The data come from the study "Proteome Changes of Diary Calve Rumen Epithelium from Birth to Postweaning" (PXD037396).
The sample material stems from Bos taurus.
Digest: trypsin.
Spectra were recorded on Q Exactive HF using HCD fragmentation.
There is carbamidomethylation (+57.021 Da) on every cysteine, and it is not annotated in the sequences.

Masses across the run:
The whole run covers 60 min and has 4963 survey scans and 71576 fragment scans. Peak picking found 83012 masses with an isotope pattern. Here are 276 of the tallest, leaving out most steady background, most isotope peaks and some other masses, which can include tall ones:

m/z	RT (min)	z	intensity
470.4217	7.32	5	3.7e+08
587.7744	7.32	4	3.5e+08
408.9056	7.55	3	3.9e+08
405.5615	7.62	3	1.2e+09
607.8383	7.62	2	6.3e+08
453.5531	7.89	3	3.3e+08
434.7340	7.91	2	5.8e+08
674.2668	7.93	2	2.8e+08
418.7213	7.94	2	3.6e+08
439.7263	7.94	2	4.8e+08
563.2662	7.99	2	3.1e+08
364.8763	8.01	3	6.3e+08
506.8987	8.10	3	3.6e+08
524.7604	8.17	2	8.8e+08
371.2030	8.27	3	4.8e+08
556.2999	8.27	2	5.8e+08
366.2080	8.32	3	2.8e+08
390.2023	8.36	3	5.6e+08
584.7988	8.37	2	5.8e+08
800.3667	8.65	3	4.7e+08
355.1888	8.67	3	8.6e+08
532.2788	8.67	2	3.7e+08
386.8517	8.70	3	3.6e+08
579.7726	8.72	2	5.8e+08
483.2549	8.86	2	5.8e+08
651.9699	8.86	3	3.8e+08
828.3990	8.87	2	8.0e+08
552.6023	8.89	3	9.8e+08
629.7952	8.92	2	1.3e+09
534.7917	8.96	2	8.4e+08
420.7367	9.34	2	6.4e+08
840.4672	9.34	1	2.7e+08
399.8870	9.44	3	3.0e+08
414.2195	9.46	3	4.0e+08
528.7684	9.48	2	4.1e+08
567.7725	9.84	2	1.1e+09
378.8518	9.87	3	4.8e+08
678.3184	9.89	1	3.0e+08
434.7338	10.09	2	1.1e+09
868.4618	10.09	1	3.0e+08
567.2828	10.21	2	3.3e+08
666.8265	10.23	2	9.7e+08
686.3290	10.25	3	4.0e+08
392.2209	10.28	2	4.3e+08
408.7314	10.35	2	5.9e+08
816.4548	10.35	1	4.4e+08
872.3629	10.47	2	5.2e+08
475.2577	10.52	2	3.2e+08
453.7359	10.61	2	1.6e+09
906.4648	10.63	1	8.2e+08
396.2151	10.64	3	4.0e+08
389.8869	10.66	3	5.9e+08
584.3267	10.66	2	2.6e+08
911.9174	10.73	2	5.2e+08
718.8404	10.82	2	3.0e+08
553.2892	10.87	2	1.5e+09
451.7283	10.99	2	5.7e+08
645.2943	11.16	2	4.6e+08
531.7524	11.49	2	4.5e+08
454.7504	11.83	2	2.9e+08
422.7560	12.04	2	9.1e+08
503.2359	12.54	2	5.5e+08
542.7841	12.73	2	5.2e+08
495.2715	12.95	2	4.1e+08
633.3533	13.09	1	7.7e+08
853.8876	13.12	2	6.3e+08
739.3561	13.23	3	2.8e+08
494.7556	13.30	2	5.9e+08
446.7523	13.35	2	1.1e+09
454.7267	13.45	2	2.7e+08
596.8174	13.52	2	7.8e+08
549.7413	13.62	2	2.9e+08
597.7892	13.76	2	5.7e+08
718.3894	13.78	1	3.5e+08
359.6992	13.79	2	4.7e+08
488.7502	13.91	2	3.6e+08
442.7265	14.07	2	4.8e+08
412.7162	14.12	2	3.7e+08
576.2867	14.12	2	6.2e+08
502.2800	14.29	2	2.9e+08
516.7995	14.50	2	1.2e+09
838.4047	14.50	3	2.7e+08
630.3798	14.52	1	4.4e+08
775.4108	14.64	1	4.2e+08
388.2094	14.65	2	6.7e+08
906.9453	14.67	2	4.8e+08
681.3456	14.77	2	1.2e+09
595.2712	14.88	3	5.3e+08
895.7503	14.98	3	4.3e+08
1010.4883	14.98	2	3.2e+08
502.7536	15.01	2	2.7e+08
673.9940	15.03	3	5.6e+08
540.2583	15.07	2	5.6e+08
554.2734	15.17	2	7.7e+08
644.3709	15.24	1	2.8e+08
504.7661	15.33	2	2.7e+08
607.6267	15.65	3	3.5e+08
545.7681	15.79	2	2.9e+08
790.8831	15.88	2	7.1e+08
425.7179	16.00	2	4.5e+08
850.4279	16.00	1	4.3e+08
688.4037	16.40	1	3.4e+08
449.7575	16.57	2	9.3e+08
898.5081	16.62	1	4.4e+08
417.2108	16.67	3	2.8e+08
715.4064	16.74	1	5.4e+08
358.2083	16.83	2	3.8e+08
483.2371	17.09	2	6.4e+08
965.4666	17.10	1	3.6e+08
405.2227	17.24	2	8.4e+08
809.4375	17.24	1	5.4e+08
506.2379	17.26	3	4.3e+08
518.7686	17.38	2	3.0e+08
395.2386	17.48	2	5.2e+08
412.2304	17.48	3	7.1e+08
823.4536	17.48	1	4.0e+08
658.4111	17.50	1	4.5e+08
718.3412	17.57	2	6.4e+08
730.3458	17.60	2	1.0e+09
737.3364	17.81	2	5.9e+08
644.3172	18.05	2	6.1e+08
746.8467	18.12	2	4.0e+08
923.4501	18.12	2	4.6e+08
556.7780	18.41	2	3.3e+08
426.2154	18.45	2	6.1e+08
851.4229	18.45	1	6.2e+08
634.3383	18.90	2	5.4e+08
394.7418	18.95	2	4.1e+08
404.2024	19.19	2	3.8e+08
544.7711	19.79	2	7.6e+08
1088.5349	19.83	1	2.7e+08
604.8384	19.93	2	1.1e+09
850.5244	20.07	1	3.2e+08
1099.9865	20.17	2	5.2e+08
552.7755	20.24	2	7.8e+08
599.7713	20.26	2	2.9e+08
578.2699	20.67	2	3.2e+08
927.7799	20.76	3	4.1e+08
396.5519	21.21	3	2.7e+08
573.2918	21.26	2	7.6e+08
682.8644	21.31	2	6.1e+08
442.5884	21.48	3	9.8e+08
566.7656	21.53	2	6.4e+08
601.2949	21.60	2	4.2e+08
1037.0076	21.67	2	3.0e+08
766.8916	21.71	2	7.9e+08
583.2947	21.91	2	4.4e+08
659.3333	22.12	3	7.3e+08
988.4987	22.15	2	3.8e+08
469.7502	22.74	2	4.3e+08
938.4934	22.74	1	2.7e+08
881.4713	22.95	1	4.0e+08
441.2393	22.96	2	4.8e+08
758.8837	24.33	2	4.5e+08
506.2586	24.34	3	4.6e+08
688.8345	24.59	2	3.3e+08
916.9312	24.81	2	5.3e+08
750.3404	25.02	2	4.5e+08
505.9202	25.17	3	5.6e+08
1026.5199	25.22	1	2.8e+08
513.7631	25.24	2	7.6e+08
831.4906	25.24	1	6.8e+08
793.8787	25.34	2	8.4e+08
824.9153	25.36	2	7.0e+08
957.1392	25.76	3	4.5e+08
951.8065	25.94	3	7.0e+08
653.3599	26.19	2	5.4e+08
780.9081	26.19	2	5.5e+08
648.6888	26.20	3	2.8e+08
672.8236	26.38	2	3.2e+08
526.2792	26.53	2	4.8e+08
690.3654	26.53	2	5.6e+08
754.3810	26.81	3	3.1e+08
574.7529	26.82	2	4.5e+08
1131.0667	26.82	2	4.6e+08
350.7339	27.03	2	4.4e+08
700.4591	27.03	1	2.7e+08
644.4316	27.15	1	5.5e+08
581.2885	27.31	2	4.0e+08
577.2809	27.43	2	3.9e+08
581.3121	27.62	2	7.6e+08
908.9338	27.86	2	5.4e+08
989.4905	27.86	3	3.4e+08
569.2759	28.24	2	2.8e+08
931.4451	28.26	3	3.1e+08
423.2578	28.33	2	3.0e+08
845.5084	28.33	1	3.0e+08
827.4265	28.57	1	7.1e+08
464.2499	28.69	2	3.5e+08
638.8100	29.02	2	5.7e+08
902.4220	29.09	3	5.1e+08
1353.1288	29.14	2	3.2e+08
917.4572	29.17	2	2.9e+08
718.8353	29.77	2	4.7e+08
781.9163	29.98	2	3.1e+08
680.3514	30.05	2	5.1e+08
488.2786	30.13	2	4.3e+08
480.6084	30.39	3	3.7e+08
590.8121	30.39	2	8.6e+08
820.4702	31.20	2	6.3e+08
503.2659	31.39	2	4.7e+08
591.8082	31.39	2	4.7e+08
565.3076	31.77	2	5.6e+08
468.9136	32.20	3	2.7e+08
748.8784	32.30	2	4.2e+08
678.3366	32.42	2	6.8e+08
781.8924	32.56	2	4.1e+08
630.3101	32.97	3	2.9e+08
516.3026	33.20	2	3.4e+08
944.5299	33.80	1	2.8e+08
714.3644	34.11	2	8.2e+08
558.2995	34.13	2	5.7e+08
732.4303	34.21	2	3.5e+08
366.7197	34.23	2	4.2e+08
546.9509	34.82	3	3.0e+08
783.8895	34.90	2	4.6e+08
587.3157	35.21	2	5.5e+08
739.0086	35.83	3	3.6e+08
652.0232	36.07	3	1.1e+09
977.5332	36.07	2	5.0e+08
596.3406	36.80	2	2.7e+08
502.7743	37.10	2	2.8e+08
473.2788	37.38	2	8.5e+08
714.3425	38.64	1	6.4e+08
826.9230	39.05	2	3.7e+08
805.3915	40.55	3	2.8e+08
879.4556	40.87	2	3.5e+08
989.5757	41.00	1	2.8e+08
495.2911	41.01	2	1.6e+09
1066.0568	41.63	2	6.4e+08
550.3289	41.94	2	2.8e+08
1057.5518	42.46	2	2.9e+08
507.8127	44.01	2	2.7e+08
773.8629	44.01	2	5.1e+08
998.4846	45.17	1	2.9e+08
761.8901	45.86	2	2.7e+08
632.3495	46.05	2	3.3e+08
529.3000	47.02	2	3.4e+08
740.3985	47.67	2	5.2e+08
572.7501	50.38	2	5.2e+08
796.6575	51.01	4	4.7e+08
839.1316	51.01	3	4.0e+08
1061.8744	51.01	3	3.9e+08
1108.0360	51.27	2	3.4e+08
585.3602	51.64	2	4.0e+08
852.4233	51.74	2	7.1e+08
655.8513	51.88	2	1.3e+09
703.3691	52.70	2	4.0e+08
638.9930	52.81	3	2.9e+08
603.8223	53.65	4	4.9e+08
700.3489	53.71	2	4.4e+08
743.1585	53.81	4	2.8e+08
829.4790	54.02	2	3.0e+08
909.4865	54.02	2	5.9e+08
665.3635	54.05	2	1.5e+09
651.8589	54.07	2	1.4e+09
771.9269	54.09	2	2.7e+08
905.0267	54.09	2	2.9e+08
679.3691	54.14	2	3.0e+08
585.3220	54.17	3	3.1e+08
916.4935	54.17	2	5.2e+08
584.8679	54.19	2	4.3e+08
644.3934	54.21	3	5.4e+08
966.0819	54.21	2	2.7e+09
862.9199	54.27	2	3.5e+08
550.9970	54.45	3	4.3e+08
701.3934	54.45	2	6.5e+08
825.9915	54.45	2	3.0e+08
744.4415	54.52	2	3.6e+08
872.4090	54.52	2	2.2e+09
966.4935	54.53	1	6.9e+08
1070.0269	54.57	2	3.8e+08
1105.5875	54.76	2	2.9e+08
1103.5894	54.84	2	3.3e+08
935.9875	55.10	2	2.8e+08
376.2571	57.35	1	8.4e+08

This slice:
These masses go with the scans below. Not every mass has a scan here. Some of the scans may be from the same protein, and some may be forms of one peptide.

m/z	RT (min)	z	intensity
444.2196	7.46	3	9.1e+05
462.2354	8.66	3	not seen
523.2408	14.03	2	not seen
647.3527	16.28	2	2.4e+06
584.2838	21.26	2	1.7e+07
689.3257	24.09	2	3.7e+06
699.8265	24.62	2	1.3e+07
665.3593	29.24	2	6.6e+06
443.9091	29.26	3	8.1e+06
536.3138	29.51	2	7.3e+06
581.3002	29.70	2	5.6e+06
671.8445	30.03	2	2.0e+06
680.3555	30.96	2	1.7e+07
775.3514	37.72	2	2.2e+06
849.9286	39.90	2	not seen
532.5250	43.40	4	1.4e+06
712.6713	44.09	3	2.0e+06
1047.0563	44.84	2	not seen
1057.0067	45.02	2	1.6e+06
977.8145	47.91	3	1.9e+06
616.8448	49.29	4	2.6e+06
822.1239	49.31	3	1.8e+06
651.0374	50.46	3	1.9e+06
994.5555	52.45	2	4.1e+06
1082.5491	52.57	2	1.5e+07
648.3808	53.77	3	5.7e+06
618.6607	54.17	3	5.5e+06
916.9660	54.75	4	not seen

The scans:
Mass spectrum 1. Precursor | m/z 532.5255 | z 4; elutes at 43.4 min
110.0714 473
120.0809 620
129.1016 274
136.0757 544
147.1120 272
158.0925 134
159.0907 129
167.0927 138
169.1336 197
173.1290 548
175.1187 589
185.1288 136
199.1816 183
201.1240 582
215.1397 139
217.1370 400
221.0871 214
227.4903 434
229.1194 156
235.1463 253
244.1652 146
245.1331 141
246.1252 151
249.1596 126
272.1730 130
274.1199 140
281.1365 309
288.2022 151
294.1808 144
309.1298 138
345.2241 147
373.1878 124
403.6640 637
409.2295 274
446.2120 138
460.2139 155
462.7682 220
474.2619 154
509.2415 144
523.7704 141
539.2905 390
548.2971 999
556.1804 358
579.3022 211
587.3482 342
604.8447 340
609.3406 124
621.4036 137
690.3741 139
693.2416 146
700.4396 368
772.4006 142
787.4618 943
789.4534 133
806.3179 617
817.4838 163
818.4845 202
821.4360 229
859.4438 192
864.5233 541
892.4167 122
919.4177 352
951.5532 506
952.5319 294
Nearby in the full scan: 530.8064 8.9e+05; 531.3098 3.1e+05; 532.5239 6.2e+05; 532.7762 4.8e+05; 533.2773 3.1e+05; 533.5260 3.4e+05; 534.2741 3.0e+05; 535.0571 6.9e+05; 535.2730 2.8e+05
Peptide matches:
* IHHGMDDLIGGGHSILEGLR 0.99
Interpreted peaks:
y11^2 548.2971
y7 787.4618
b7^2 403.6640
b7 806.3179
y1 175.1187
internal SI 201.1240
internal SI-28 173.1290
imm(H) 110.0714
y11-18^2 539.2905
y6 700.4396
b8 919.4177
y5 587.3482
y12^2 604.8447
y8^2 462.7682
y4-17^2 229.1194
b8^2 460.2139
y4 474.2619
y2 288.2022
y3 345.2241
y5^2 294.1808
internal GGGH 309.1298
y1-17 158.0925

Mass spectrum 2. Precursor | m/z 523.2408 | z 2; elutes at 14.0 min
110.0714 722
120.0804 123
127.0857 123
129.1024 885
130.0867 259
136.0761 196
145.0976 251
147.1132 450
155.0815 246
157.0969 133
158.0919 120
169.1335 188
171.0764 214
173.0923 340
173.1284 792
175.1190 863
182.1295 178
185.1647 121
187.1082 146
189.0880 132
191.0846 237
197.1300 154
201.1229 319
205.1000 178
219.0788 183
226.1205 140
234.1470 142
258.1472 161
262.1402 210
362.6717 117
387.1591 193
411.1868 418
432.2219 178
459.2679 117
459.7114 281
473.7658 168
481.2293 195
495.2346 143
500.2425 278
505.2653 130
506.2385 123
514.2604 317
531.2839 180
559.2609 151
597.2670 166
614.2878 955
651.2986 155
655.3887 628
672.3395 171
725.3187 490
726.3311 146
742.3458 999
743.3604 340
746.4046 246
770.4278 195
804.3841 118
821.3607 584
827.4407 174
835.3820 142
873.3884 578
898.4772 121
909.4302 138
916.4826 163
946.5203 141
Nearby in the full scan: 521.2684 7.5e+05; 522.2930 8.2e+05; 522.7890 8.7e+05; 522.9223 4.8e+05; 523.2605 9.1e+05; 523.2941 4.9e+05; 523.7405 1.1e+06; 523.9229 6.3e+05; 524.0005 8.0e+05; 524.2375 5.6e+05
Peptide matches:
* ATMQNLN[-17.0265]DR 0.70
Interpreted peaks:
y6 742.3458
y5 614.2878
y1 175.1190
y7 873.3884
y6-17 725.3187
b2 173.0923
y4 500.2425
a2 145.0976
b2-18 155.0815
y3 387.1591
y5-17 597.2670
y1-17 158.0919
y6-18^2 362.6717

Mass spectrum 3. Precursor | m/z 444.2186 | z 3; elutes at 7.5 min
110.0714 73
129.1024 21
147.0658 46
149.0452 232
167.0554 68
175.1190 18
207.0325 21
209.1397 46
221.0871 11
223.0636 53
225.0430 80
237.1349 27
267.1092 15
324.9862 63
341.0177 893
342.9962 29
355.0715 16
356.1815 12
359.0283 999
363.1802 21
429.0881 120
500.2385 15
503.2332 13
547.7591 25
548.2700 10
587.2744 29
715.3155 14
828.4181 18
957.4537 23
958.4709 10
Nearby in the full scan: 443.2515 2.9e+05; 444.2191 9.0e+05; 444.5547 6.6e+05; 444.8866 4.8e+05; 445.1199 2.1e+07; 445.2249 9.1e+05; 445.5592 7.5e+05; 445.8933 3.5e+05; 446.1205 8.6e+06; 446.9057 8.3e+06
Peptide matches:
* HVHEIQSHMGR 0.90
Interpreted peaks:
imm(H) 110.0714
a2 209.1397
y5 587.2744
b2 237.1349
y9^2 547.7591
y8 957.4537
y3 363.1802
y1 175.1190
y7 828.4181
y4 500.2385
b4 503.2332
b3-18 356.1815

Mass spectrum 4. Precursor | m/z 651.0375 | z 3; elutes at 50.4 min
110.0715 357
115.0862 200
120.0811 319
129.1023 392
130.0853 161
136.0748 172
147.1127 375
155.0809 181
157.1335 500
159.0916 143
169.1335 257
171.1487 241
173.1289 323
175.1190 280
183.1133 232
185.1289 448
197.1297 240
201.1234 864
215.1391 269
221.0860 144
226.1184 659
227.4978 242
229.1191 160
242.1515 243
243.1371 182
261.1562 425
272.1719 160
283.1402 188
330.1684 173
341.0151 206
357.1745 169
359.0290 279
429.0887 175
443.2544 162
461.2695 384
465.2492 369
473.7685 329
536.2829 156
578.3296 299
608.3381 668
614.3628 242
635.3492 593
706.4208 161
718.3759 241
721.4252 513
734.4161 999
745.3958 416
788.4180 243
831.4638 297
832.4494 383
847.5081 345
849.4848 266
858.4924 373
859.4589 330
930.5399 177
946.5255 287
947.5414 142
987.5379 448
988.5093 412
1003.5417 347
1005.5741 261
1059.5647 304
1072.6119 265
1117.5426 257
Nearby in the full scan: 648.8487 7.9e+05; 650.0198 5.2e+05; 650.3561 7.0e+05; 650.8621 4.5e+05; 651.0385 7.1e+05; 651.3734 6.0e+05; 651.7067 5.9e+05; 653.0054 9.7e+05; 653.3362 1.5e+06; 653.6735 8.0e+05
Peptide matches:
* VVEHLGVLTGPQLFSLNK 0.99
Interpreted peaks:
b7 734.4161
internal SL 201.1234
y5 608.3381
internal PQ 226.1184
b6 635.3492
y6 721.4252
y2 261.1562
y1-18 129.1023
y4 461.2695
y7-17 832.4494
y1 147.1127
b4 465.2492
imm(H) 110.0715
y9 1003.5417
b8 847.5081
y8^2 473.7685
internal SL-28 173.1289
imm(F) 120.0811
b5 578.3296
y7-18 831.4638
y8 946.5255
internal LT 215.1391
y7 849.4848
b10 1005.5741
internal QL 242.1515
a2 171.1487
internal LT-18 197.1297
internal SL-18 183.1133
internal GPQ 283.1402
internal GP 155.0809
b9-18 930.5399
y4-18 443.2544
a7 706.4208
y1-17 130.0853
internal VE 229.1191

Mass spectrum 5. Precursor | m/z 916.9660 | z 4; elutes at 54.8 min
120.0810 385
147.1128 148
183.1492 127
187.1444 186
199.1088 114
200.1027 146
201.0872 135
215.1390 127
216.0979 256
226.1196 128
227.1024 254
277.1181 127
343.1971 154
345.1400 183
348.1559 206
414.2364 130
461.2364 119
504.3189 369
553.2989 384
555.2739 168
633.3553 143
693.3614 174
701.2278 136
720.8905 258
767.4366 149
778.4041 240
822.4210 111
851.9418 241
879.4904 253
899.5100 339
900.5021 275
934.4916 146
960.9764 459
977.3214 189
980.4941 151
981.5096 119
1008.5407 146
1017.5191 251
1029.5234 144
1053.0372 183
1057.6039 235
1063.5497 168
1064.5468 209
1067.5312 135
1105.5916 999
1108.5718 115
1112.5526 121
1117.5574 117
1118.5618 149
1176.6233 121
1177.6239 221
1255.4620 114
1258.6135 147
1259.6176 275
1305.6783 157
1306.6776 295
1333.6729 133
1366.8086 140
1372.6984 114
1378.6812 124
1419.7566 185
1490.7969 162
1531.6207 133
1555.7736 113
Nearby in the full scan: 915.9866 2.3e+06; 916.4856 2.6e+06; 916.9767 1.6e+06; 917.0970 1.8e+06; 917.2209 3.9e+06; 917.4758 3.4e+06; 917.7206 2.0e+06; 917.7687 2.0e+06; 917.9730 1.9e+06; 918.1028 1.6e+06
Peptide matches:
* GIGTVTFEQSIEAVQAISMFN[+0.9840]GQLLFDRPMHVK 0.90
Interpreted peaks:
y16^2 960.9764
imm(F) 120.0810
y12^2 720.8905
y17^2 1017.5191
y14^2 851.9418
y13^2 778.4041
internal EQS 345.1400
y18^2 1053.0372
y6 767.4366
y1 147.1128
y8 1029.5234
b13 1333.6729

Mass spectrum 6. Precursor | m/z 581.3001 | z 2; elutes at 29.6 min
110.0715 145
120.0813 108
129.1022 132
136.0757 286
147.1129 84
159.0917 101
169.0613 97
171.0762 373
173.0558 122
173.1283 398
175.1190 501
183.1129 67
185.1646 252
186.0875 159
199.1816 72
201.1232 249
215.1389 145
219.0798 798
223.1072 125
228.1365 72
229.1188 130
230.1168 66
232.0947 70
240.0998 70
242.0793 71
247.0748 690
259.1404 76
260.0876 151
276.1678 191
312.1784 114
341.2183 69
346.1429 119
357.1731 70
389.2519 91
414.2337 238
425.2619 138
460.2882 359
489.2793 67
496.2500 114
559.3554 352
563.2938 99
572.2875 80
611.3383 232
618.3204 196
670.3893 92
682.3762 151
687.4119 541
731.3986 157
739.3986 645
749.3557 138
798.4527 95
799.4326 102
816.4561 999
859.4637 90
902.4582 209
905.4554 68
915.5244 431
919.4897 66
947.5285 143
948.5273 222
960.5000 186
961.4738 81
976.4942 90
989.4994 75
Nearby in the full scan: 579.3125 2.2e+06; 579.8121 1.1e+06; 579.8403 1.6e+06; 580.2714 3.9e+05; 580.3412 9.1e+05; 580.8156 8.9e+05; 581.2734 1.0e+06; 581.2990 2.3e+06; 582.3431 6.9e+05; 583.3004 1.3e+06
Peptide matches:
* DMVEQVAITR 0.99
Interpreted peaks:
y7 816.4561
a2 219.0798
b2 247.0748
y6 687.4119
y1 175.1190
y8 915.5244
y4 460.2882
y5 559.3554
internal VE-28 201.1232
y2 276.1678
internal IT 215.1389
internal VE 229.1188
b3 346.1429
y7-17 799.4326
y7-18 798.4527
y6-17 670.3893
y3 389.2519
y2-17 259.1404
internal QV 228.1365
Apparently also in the isolation window: DGSYGAWLHR/2 at m/z 581.27, with b2 173.0558, b3 260.0876, y2 312.1784, y3 425.2619, y4 611.3383, y5 682.3762, y6 739.3986, y7 902.4582, y8 989.4994

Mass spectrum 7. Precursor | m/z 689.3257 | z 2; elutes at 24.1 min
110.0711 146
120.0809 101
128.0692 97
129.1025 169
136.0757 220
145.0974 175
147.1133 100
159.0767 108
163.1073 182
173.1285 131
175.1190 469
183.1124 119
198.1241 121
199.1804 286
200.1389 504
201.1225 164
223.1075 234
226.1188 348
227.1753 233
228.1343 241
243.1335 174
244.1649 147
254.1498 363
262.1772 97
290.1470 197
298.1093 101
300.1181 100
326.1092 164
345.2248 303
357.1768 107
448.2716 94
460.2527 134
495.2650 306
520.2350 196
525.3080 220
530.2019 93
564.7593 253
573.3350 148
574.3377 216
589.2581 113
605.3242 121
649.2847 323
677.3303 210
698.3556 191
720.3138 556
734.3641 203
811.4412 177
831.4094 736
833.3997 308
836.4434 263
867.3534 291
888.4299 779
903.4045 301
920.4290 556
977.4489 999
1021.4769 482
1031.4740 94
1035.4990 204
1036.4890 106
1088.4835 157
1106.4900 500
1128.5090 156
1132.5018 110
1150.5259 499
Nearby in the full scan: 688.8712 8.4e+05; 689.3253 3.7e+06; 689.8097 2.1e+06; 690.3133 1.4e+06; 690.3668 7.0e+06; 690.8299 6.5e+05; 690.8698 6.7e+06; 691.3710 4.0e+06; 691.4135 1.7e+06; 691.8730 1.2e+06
Peptide matches:
* ASLEGSLAETEN[+0.9840]R 0.99
Interpreted peaks:
y9 977.4489
y6 720.3138
y8 920.4290
y10 1106.4900
y1 175.1190
b3-18 254.1498
y5 649.2847
y7 833.3997
y8-17 903.4045
y2 290.1470
y4 520.2350
y10-18 1088.4835
a3 244.1649
b2 159.0767

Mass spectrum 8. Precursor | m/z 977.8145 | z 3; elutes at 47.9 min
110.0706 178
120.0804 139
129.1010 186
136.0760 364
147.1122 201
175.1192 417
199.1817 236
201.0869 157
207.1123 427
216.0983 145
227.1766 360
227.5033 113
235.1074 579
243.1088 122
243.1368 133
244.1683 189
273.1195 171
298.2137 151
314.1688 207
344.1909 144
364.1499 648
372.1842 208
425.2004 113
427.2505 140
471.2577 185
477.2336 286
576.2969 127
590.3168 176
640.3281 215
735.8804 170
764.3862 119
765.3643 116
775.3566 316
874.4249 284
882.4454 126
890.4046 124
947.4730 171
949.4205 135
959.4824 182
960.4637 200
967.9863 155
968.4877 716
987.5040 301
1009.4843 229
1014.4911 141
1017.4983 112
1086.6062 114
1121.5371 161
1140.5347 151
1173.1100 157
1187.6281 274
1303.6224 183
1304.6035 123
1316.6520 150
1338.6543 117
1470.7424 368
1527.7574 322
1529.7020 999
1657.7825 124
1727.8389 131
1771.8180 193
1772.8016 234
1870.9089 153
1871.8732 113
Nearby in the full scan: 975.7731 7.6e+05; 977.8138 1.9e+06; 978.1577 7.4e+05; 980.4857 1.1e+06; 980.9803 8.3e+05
Peptide matches:
* YAELLVSQGVVNQPEYEEEISKYDK selected as M+1 0.80
* YAELLVSQGVVN[+0.9840]QPEYEEEISKYDK 0.10
A deamidated peptide is hard to tell from a heavier isotope of the unmodified one.
Interpreted peaks (first sequence):
y12 1529.7020
b3 364.1499
b2 235.1074
a2 207.1123
imm(Y) 136.0760
b4 477.2336
y5 640.3281
internal VSQG 372.1842
internal AEL 314.1688
y1 147.1122
y14 1771.8180
y1-18 129.1010
y10 1303.6224
b5 590.3168
internal SQG 273.1195
y19^2 1121.5371
y9 1140.5347
y7 882.4454
y13 1657.7825
y12^2 765.3643
y3 425.2004

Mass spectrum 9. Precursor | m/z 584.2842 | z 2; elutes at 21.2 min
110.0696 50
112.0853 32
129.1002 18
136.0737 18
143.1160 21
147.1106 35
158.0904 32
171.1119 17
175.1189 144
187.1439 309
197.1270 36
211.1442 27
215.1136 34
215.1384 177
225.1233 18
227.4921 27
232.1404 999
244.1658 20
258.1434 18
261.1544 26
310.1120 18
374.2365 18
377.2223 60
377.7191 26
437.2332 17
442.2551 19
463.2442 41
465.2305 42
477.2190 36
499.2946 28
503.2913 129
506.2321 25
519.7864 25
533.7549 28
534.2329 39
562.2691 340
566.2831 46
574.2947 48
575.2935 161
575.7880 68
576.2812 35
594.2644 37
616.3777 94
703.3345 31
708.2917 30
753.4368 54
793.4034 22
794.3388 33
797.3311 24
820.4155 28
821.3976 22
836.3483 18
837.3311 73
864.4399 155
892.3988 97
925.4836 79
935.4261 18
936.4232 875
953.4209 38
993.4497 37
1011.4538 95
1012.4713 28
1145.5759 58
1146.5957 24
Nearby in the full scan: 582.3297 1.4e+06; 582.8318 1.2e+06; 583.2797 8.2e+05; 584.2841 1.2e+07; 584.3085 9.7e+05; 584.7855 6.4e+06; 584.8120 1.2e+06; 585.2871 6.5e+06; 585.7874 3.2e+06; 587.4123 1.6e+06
Peptide matches:
* TIVEEVQDGR + a sodium ion in place of a proton (+21.982 Da) (site open) 0.90
Interpreted peaks:
y2 232.1404
b8 936.4232
a2 187.1439
b2 215.1384
y1 175.1189
y7-17 837.3311
y5 574.2947
b4 465.2305
y8 953.4209
b5 594.2644
b9 993.4497
b2-18 197.1270
y8^2 477.2190
y2-17 215.1136
imm(R-17) 112.0853
y1-17 158.0904
y6 703.3345
y9^2 533.7549
a7 793.4034
b7 821.3976
y8-18 935.4261
y7-18 836.3483
a4 437.2332

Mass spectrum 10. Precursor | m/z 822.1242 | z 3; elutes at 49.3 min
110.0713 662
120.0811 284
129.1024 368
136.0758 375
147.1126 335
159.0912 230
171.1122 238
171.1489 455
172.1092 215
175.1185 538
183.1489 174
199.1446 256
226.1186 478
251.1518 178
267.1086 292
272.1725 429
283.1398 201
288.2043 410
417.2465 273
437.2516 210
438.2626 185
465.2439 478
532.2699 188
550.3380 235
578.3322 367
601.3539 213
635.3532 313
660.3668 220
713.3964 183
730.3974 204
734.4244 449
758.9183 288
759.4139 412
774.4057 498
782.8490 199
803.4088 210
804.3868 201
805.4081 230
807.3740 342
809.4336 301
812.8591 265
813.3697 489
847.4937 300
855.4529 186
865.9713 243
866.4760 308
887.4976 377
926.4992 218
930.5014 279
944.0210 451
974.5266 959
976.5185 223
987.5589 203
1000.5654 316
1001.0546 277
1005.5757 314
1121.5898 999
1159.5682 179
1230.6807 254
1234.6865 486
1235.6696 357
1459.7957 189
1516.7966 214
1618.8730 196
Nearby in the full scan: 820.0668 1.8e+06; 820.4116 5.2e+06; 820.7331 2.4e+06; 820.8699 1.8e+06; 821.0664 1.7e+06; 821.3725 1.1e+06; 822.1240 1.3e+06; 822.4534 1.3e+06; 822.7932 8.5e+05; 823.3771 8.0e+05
Compared with scan 4, this peptide measures about 513.26 Da heavier. Shared peaks include that scan's b4, b5, b6, b7, b8 and b10. Moved by the same mass: scan 4's y1 to 660.3668 (y5 here), y2 to 774.4057 (y6 here), y4 to 974.5266 (y8 here), y5 to 1121.5898 (y9 here), y6 to 1234.6865 (y10 here).
Peptide matches:
* VVEHLGVLTGPQLFSLNKDELR 0.99
Interpreted peaks:
y9 1121.5898
y8 974.5266
imm(H) 110.0713
y1 175.1185
y6 774.4057
y10 1234.6865
internal PQ 226.1186
b4 465.2439
a2 171.1489
y17^2 944.0210
b7 734.4244
y13^2 M+1 759.4139
y2 288.2043
y7 887.4976
b5 578.3322
y18^2 1000.5654
b10 1005.5757
b6 635.3532
y15^2 M+1 866.4760
y14^2 809.4336
b8 847.4937
internal EH 267.1086
y13^2 758.9183
imm(F) 120.0811
y3 417.2465
b2 199.1446
b12 1230.6807
y15^2 865.9713
internal LG 171.1122
a5 550.3380
y5 660.3668
y13 1516.7966
a4 437.2516
y12^2 730.3974
b10-18 987.5589
internal GPQ 283.1398
y12 1459.7957
y4 532.2699
internal HL 251.1518

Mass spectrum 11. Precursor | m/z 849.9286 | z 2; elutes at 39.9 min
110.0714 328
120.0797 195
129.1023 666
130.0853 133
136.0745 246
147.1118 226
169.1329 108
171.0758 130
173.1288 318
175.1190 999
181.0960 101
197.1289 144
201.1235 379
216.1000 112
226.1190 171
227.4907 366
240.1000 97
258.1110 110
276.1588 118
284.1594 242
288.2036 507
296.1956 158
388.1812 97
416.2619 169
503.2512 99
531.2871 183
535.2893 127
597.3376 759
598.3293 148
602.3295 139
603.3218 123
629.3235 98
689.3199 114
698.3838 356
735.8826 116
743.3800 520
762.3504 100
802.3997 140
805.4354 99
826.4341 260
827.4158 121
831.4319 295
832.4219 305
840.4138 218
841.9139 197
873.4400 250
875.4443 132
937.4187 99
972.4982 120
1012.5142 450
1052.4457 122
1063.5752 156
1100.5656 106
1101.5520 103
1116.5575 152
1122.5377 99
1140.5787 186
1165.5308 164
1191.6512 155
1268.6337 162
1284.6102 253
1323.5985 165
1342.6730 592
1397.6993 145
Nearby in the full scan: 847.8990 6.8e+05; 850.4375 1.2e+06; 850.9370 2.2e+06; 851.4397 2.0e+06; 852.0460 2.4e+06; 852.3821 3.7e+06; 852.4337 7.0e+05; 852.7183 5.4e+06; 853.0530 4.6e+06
Peptide matches:
* TSLEQQWQTPPDLR 0.99
Interpreted peaks:
y1 175.1190
y5 597.3376
y2 288.2036
y8 1012.5142
y6 698.3838
y7 826.4341
b3-18 284.1594
y9 1140.5787
y10 1268.6337
y11 1397.6993
b2-18 171.0758

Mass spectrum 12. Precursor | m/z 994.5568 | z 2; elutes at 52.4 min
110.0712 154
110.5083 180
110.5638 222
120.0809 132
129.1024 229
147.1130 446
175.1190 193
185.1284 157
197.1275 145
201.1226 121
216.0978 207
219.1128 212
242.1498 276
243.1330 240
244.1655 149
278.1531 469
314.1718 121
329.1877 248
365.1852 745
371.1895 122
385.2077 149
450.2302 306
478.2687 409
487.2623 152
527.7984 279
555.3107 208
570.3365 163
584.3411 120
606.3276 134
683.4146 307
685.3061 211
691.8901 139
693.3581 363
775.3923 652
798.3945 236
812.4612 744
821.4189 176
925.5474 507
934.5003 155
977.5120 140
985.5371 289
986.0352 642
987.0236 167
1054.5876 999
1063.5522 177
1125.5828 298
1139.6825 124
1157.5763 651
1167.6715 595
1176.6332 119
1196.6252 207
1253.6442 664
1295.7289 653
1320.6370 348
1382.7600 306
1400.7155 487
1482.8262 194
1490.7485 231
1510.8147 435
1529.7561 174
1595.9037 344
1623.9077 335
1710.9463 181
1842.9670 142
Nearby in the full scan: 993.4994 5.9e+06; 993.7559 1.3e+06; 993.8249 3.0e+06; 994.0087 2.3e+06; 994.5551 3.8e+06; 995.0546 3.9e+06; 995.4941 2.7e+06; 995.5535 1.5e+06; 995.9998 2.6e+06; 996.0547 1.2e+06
Peptide matches:
* RTLQALEIELQSQLSMK 0.90
Interpreted peaks:
b9 1054.5876
y3 365.1852
b7 812.4612
b11 1295.7289
precursor-17^2 986.0352
b10 1167.6715
b8 925.5474
y2 278.1531
y1 147.1130
b13 1510.8147
y4 478.2687
y6 693.3581
a14 1595.9037
b14 1623.9077
b6 683.4146
b12 1382.7600
precursor-18^2 985.5371
b9^2 527.7984
internal LQ 242.1498
internal LE 243.1330
y1-18 129.1024
internal QS 216.0978
a13 1482.8262
b15 1710.9463
y9 1063.5522
y7 821.4189
b5 570.3365
y8 934.5003
b12^2 691.8901
y5 606.3276
a10 1139.6825
internal ELQ 371.1895
internal ALE 314.1718
internal LS 201.1226
b10^2 584.3411
y10 1176.6332
Apparently also in the isolation window: AIAELGIYPAVDPLDSTSR/2 at m/z 994.52, with y1 175.1190, b2 185.1284, b4 385.2077, y4 450.2302, b6 555.3107, y7 775.3923, y11 1157.5763, y12 1320.6370, y14 1490.7485

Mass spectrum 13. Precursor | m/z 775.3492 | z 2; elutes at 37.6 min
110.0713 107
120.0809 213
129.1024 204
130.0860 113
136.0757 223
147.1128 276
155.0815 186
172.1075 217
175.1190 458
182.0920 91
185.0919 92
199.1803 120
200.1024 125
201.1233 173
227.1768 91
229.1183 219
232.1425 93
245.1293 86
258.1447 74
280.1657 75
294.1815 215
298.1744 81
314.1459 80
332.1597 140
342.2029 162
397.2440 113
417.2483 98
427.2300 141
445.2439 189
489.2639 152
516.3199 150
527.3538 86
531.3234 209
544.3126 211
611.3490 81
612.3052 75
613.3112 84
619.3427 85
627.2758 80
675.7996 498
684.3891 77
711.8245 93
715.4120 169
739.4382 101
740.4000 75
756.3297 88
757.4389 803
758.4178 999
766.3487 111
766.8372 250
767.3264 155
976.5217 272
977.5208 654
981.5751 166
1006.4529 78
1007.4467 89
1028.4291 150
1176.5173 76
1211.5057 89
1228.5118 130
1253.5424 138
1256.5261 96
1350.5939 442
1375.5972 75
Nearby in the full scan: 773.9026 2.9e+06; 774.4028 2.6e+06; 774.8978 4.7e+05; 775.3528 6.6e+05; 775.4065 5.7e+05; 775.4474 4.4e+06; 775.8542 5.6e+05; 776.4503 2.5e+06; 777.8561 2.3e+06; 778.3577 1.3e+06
Peptide matches:
* QAPGPAPDYSSYFK and a sodium ion in place of a proton (+21.982 Da), position not fixed by the fragments 0.40
Interpreted peaks:
y12^2 675.7996
y12 1350.5939
y1 147.1128
precursor-17^2 766.8372
imm(Y) 136.0757
a2 172.1075
y2 294.1815
imm(F) 120.0809
y1-18 129.1024
y8 1028.4291
y11 1253.5424
b2 200.1024
y1-17 130.0860
precursor-18^2 766.3487
b12 1256.5261
b2-18 182.0920
b8 756.3297
y11^2 627.2758

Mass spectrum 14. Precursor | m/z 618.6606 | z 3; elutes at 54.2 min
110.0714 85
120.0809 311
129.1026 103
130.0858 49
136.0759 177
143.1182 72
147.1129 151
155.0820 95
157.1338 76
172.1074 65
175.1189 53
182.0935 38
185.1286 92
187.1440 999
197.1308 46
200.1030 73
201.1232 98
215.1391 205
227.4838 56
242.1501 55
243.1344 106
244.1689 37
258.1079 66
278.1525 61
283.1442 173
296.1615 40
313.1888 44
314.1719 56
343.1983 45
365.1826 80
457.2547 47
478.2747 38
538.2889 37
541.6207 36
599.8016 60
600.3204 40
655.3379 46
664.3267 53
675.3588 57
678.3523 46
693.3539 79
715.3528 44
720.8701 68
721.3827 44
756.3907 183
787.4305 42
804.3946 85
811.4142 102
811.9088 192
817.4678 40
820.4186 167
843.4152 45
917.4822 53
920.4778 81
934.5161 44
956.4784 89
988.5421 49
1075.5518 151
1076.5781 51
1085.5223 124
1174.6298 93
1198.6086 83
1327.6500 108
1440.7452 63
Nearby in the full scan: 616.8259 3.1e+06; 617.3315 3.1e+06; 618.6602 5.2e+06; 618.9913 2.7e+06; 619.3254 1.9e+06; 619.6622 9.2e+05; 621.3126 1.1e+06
Relative to scan 12, this peptide measures about 134.14 Da lighter. Recurring here: scan 12's y1, y2, y3, y4, y6 and y8.
Peptide matches:
* TLQALEIELQSQLSMK with a sodium ion in place of a proton (+21.982 Da); the site is not settled 0.90
Interpreted peaks:
a2 187.1440
b2 215.1391
y14-17^2 811.9088
y13^2 756.3907
y14^2 820.4186
y1 147.1129
y9 1085.5223
y11 1327.6500
internal LE 243.1344
y1-18 129.1026
y14-18^2 811.4142
internal LS 201.1232
internal AL 185.1286
y7-17 804.3946
y10 1198.6086
b8 920.4778
y3 365.1826
y6 693.3539
internal AL-28 157.1338
internal QA 200.1030
y12^2 720.8701
internal QA-28 172.1074
y12 1440.7452
y2 278.1525
y10^2 599.8016
y6-18 675.3588
internal ALE 314.1719
internal LQ 242.1501
y11^2 664.3267
y8-17 917.4822
y1-17 130.0858
b2-18 197.1308
b3 343.1983
y8 934.5161
internal LQA 313.1888
internal ALE-18 296.1615
y4 478.2747

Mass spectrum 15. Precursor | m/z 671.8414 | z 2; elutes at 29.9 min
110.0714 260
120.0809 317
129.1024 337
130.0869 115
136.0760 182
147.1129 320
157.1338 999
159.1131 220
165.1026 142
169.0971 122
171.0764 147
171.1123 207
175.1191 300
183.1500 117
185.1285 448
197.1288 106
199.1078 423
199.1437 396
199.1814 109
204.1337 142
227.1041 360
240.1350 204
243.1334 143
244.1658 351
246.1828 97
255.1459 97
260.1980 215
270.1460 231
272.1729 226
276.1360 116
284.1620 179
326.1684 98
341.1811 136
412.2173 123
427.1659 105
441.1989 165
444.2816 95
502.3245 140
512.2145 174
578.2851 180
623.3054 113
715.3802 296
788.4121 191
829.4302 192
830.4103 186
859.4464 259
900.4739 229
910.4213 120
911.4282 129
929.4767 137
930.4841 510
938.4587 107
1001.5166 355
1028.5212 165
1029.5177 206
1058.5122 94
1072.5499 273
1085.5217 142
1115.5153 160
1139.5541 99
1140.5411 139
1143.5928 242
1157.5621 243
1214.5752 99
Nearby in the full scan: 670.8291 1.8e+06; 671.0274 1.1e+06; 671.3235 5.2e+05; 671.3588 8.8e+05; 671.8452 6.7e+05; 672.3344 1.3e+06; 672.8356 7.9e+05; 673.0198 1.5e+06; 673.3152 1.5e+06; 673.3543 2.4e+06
Peptide matches:
* ALEEAN[-17.0265]TELELK 0.55
Interpreted peaks:
a2 157.1338
b2 185.1285
y1-18 129.1024
y1 147.1129
y6-17 715.3802
y8 900.4739
y2 260.1980
y9 1029.5177
y7 829.4302
internal N[-17.0265]TEL 441.1989
y4 502.3245
y10-18 1140.5411
y1-17 130.0869

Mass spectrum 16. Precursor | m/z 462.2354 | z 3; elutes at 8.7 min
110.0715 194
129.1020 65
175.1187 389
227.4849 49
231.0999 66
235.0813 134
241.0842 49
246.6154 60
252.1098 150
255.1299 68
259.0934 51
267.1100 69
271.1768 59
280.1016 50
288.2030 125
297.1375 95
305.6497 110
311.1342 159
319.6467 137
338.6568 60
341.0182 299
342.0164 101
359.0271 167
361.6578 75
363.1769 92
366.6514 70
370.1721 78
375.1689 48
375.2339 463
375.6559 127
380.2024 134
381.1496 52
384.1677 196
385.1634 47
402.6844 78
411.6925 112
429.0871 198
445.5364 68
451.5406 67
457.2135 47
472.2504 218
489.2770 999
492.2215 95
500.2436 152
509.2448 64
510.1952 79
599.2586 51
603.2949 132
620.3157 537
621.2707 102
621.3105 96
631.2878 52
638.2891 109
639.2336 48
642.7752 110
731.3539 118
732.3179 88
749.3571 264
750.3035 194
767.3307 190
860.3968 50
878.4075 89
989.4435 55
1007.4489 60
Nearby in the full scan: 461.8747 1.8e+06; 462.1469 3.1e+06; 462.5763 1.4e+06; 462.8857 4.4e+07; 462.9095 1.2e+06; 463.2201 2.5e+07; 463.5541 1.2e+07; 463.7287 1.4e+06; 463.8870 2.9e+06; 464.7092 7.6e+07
Peptide matches:
* KNHEEEMKALR 0.99
Interpreted peaks:
y1 175.1187
b6^2 384.1677
imm(H) 110.0715
b6-17 750.3035
b6 767.3307
b5-17^2 311.1342
b5^2 319.6467
b3 380.2024
b6-17^2 375.6559
y2 288.2030
b5 638.2891
b5-17 621.2707
b4-17 492.2215
b3-17 363.1769
internal NHEE 510.1952
b4^2 255.1299
b4 509.2448
b4-17^2 246.6154
y2-17 271.1768
internal NHE 381.1496
b6-18^2 375.1689

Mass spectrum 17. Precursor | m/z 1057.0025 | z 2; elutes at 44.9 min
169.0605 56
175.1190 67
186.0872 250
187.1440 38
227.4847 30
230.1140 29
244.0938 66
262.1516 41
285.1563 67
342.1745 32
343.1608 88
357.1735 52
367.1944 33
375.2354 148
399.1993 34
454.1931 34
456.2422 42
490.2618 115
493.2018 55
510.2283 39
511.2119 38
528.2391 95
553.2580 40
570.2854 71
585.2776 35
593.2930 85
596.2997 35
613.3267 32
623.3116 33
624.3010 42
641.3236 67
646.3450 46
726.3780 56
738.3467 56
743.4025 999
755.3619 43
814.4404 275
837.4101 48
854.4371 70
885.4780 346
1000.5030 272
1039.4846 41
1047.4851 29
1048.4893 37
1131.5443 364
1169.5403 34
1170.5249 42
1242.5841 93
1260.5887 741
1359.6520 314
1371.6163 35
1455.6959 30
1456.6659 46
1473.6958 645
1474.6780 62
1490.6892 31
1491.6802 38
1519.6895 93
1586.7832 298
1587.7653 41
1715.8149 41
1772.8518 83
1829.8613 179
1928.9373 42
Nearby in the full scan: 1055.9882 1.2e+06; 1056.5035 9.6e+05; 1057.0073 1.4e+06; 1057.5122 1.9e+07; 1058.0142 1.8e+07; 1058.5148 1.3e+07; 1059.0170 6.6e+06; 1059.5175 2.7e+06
Peptide matches: none found

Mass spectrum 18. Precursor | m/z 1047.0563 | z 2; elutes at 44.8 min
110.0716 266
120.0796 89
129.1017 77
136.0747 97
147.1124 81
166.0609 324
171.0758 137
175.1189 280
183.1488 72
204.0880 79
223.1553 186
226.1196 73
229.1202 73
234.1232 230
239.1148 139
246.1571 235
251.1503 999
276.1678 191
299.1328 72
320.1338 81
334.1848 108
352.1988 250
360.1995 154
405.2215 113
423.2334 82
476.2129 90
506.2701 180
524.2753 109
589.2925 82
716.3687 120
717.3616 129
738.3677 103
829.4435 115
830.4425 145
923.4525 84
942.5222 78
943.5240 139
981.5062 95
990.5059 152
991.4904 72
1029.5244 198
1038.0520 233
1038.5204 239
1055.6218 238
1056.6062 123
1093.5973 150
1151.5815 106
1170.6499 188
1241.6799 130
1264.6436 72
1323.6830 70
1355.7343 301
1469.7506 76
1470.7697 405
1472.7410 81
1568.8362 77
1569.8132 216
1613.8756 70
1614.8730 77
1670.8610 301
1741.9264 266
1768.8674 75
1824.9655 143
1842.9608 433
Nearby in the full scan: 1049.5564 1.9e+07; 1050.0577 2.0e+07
Peptide matches:
* IHTATVDNAN[+0.9840]LLLQIDNAR 0.45
* IHTATVDNANLLLQIDN[+0.9840]AR 0.25
Localization is not certain.
Interpreted peaks (first sequence):
b2 251.1503
y17 1842.9608
y13 1470.7697
y15 1670.8610
y12 1355.7343
y1 175.1189
y16 1741.9264
imm(H) 110.0716
b3 352.1988
precursor-17^2 1038.5204
y9 1055.6218
y2 246.1571
precursor-18^2 1038.0520
y14 1569.8132
y10 1170.6499
a2 223.1553
b5-18 506.2701
y3 360.1995
y18^2 990.5059
y17-18 1824.9655
internal HT 239.1148
y11 1241.6799
y6 716.3687
y7 829.4435
b4-18 405.2215
b5 524.2753
b3-18 334.1848
b11 1151.5815
b7 738.3677
y18-18^2 981.5062
b9 923.4525
b4 423.2334
y8 942.5222
internal N[+0.9840]L 229.1202
b12 1264.6436

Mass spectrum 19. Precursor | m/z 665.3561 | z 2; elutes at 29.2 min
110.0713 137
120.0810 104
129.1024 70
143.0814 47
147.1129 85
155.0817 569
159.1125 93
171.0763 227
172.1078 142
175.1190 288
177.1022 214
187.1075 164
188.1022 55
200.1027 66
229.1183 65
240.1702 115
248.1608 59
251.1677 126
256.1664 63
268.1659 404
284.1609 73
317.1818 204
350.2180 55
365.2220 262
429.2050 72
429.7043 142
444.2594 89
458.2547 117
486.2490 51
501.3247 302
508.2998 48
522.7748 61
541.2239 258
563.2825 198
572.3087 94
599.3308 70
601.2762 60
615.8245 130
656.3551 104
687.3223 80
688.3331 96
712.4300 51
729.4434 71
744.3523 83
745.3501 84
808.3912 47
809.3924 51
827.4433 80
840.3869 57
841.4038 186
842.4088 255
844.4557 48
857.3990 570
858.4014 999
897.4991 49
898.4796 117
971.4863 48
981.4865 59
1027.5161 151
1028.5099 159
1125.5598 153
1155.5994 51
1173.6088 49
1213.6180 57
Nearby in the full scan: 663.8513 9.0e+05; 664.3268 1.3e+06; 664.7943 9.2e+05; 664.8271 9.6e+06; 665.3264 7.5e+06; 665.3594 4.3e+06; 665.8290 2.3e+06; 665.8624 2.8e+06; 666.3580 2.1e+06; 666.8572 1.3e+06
Peptide matches:
* VSVEADIN[+0.9840]GLRR 0.99
Interpreted peaks:
b3-18 268.1659
y4 501.3247
y1 175.1190
y6^2 365.2220
b2 187.1075
y9-17 1027.5161
y11^2 615.8245
y8^2 458.2547
y8-17 898.4796
precursor-18^2 656.3551
y10^2 572.3087
a2 159.1125
y7-17 827.4433
y5-17 599.3308
y9^2 522.7748
b6 601.2762
b10-18 981.4865
y11-17 1213.6180
b11 1155.5994
y7 844.4557

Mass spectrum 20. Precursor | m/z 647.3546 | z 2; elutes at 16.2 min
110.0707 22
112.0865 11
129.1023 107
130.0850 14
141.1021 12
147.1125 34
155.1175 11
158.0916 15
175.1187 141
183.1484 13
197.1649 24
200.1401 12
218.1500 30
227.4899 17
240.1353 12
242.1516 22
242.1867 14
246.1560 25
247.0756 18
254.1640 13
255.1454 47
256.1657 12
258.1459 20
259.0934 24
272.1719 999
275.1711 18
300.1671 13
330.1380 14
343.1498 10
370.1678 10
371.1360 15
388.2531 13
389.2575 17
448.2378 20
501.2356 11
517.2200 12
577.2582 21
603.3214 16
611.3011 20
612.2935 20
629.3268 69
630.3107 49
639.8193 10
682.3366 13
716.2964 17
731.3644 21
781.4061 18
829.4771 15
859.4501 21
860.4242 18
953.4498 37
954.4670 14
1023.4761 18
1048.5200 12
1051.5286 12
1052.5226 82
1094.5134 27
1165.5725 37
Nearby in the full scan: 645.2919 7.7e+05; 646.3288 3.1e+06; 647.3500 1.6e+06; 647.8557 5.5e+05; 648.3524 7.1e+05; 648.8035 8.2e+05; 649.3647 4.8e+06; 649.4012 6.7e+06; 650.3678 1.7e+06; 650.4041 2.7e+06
Peptide matches:
* KIVGDVAYTEAK 0.90
Interpreted peaks:
y1-18 129.1023
y10 1052.5226
y9 953.4498
y1 147.1125
y2 218.1500
y4 448.2378
y5 611.3011
y7 781.4061
y1-17 130.0850
b2 242.1867
y6 682.3366
y2-18 200.1401

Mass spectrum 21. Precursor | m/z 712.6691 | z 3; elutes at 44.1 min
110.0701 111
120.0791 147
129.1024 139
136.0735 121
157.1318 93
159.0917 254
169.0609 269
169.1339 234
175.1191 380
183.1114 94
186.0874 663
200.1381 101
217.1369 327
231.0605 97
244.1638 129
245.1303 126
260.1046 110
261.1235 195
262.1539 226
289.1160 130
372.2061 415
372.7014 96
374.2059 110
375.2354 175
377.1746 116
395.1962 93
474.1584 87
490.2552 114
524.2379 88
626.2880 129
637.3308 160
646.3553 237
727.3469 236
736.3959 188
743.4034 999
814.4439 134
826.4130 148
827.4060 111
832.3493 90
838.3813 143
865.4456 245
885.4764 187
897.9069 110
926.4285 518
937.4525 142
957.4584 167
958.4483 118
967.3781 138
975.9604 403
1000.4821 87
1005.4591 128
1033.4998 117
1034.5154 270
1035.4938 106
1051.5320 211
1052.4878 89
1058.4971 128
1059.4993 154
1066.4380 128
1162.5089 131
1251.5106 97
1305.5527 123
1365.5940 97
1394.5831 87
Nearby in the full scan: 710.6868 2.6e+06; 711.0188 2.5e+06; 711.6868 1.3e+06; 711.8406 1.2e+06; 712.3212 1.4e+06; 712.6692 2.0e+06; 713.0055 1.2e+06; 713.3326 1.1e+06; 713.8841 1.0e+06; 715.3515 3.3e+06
Peptide matches:
* GQVGGEINVEMDAAPGVDLSR + a sodium ion in place of a proton (+21.982 Da) (site open) 0.90
Interpreted peaks:
y7 743.4034
b2 186.0874
y18^2 926.4285
y7^2 372.2061
y19^2 975.9604
y1 175.1191
b2-17 169.0609
y6 646.3553
y2 262.1539
y9 885.4764
y3 375.2354
y8 814.4439
b10 1005.4591
b13-17 1305.5527
y4 490.2552
y17^2 897.9069

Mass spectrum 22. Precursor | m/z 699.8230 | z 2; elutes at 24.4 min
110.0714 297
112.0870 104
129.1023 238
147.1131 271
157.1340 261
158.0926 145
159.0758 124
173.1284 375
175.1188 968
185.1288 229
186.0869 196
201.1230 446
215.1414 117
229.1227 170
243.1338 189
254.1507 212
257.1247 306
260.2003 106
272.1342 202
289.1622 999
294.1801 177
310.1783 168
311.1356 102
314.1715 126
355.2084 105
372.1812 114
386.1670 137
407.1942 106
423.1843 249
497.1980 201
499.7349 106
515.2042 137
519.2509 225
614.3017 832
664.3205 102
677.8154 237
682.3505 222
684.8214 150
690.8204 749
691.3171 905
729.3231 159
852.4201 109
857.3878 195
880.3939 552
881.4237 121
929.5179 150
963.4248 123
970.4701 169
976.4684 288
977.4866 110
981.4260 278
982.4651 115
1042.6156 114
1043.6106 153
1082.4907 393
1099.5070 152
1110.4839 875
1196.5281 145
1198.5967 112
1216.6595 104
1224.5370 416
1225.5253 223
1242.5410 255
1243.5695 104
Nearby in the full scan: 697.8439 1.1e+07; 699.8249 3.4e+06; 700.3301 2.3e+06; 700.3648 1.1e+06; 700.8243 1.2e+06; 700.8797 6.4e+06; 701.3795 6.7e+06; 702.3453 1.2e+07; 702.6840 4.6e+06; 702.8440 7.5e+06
Peptide matches:
* ASLEGSLAETENR plus a sodium ion in place of a proton (+21.982 Da), site not determined 0.90
Interpreted peaks:
y2 289.1622
y1 175.1188
precursor-17^2 691.3171
b11 1110.4839
precursor-18^2 690.8204
b9 880.3939
internal SL 201.1230
b12 1224.5370
a11 1082.4907
internal SL-28 173.1284
y9 976.4684
internal LA-28 157.1340
b4 423.1843
internal LA 185.1288
y4 519.2509
b3-18 254.1507
y2-17 272.1342
y1-17 158.0926
internal LAE 314.1715
b2 159.0758
b10-18 963.4248
imm(R-17) 112.0870

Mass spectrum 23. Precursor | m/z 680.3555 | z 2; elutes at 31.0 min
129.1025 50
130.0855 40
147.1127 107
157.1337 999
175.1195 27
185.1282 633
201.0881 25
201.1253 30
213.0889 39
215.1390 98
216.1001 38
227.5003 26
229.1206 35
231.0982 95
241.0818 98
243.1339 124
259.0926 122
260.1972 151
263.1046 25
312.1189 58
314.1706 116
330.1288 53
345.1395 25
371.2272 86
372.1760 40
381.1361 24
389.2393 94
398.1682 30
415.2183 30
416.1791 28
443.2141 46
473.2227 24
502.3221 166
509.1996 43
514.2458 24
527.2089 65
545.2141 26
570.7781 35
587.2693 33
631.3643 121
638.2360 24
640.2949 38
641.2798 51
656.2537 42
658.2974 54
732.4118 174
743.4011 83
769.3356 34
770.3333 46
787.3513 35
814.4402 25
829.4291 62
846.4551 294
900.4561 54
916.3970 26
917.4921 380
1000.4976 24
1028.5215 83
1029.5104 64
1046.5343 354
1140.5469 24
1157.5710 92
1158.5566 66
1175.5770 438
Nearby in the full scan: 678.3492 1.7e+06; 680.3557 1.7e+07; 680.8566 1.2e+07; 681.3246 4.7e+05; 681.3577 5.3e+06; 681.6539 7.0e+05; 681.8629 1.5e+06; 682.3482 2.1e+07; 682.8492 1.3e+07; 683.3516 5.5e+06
Peptide matches:
* ALEEANTELELK 0.99
Interpreted peaks:
a2 157.1337
b2 185.1282
y10 1175.5770
y8 917.4921
y9 1046.5343
y7 846.4551
y6 732.4118
y4 502.3221
y2 260.1972
internal LE 243.1339
internal EE 259.0926
y5 631.3643
b3 314.1706
y1 147.1127
internal EE-18 241.0818
internal LE-28 215.1390
internal TE 231.0982
y3 389.2393
y10-18 1157.5710
y3-18 371.2272
y9-18 1028.5215
y10-17 1158.5566
y9-17 1029.5104
y7-17 829.4291
internal EEA-18 312.1189
internal EEA 330.1288
y1-18 129.1025
b4 443.2141
internal LEE 372.1760
y1-17 130.0855
internal TE-18 213.0889
y7-17^2 415.2183
internal EANT 416.1791
internal NTE 345.1395
internal EA 201.0881
internal TELE 473.2227
b5 514.2458

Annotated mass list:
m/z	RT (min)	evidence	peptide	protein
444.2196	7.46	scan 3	HVHEIQSHMGR	GOSR2
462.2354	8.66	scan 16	KNHEEEMKALR	KRT17 (or a close relative)
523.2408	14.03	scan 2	ATMQNLN[-17.0265]DR (uncertain)	KRT17 (or a close relative), if the peptide is right
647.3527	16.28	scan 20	KIVGDVAYTEAK	MTHFD1
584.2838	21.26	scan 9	TIVEEVQDGR plus a sodium ion in place of a proton (+21.982 Da), site not determined	KRT17 (or a close relative)
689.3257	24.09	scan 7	ASLEGSLAETEN[+0.9840]R	KRT17 (or a close relative)
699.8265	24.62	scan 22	ASLEGSLAETENR with a sodium ion in place of a proton (+21.982 Da); the site is not settled	KRT17 (or a close relative)
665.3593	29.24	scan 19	VSVEADIN[+0.9840]GLRR	KRT17 (or a close relative)
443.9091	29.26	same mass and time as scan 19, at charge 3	VSVEADIN[+0.9840]GLRR	KRT17 (or a close relative)
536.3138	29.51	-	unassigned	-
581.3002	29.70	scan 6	DMVEQVAITR	OGDH
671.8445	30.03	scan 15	ALEEAN[-17.0265]TELELK (uncertain)	KRT17 (or a close relative), if the peptide is right
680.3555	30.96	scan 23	ALEEANTELELK	KRT17 (or a close relative)
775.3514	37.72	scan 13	QAPGPAPDYSSYFK with a sodium ion in place of a proton (+21.982 Da) (unlocalised) (only a guess)	KRT17 (or a close relative), if the peptide is right
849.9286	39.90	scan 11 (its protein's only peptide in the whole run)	TSLEQQWQTPPDLR	Tumor necrosis factor alpha-induced protein 2 (A0A3Q1M7I6) (rests on one peptide)
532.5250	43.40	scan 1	IHHGMDDLIGGGHSILEGLR	GOSR2
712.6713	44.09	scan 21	GQVGGEINVEMDAAPGVDLSR plus a sodium ion in place of a proton (+21.982 Da), site not determined	KRT17 (or a close relative)
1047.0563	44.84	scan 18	IHTATVDNAN[+0.9840]LLLQIDNAR (only a guess)	KRT17 (or a close relative), if the peptide is right
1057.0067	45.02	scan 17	unassigned	-
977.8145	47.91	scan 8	YAELLVSQGVVNQPEYEEEISKYDK selected as M+1 (uncertain)	OGDH
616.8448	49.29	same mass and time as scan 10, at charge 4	VVEHLGVLTGPQLFSLNKDELR	EPS8L2
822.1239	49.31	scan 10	VVEHLGVLTGPQLFSLNKDELR	EPS8L2
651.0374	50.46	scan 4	VVEHLGVLTGPQLFSLNK	EPS8L2
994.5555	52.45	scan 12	RTLQALEIELQSQLSMK	KRT17 (or a close relative)
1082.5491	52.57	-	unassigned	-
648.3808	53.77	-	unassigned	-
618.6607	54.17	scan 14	TLQALEIELQSQLSMK with a sodium ion in place of a proton (+21.982 Da) (unlocalised)	KRT17 (or a close relative)
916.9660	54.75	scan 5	GIGTVTFEQSIEAVQAISMFN[+0.9840]GQLLFDRPMHVK	HNRNPM

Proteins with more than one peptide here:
- Scans 1 and 3: 2 peptides of Golgi SNAP receptor complex member 2 (GOSR2, F1N652). These scans cover residues 54-64 and 176-195 of its 255 residues.
- Scans 4 and 10: 2 peptides of Epidermal growth factor receptor kinase substrate 8-like protein 2 (EPS8L2, G5E5T1). These scans cover residues 781-802 of its 851 residues.
- Scans 6 and 8: 2 peptides of 2-oxoglutarate dehydrogenase complex component E1 (OGDH, Q148N0). These scans cover residues 540-564 and 920-929 of its 1023 residues.
- Scans 7, 9, 12, 14, 16, 19, 21, 22 and 23: 8 peptides of Keratin, type I cytoskeletal 17 (KRT17, A1L595). These scans cover residues 112-123, 189-200, 228-259, 313-342 and 419-428 of its 441 residues. Scans 2, 13, 15 and 18 may belong here too.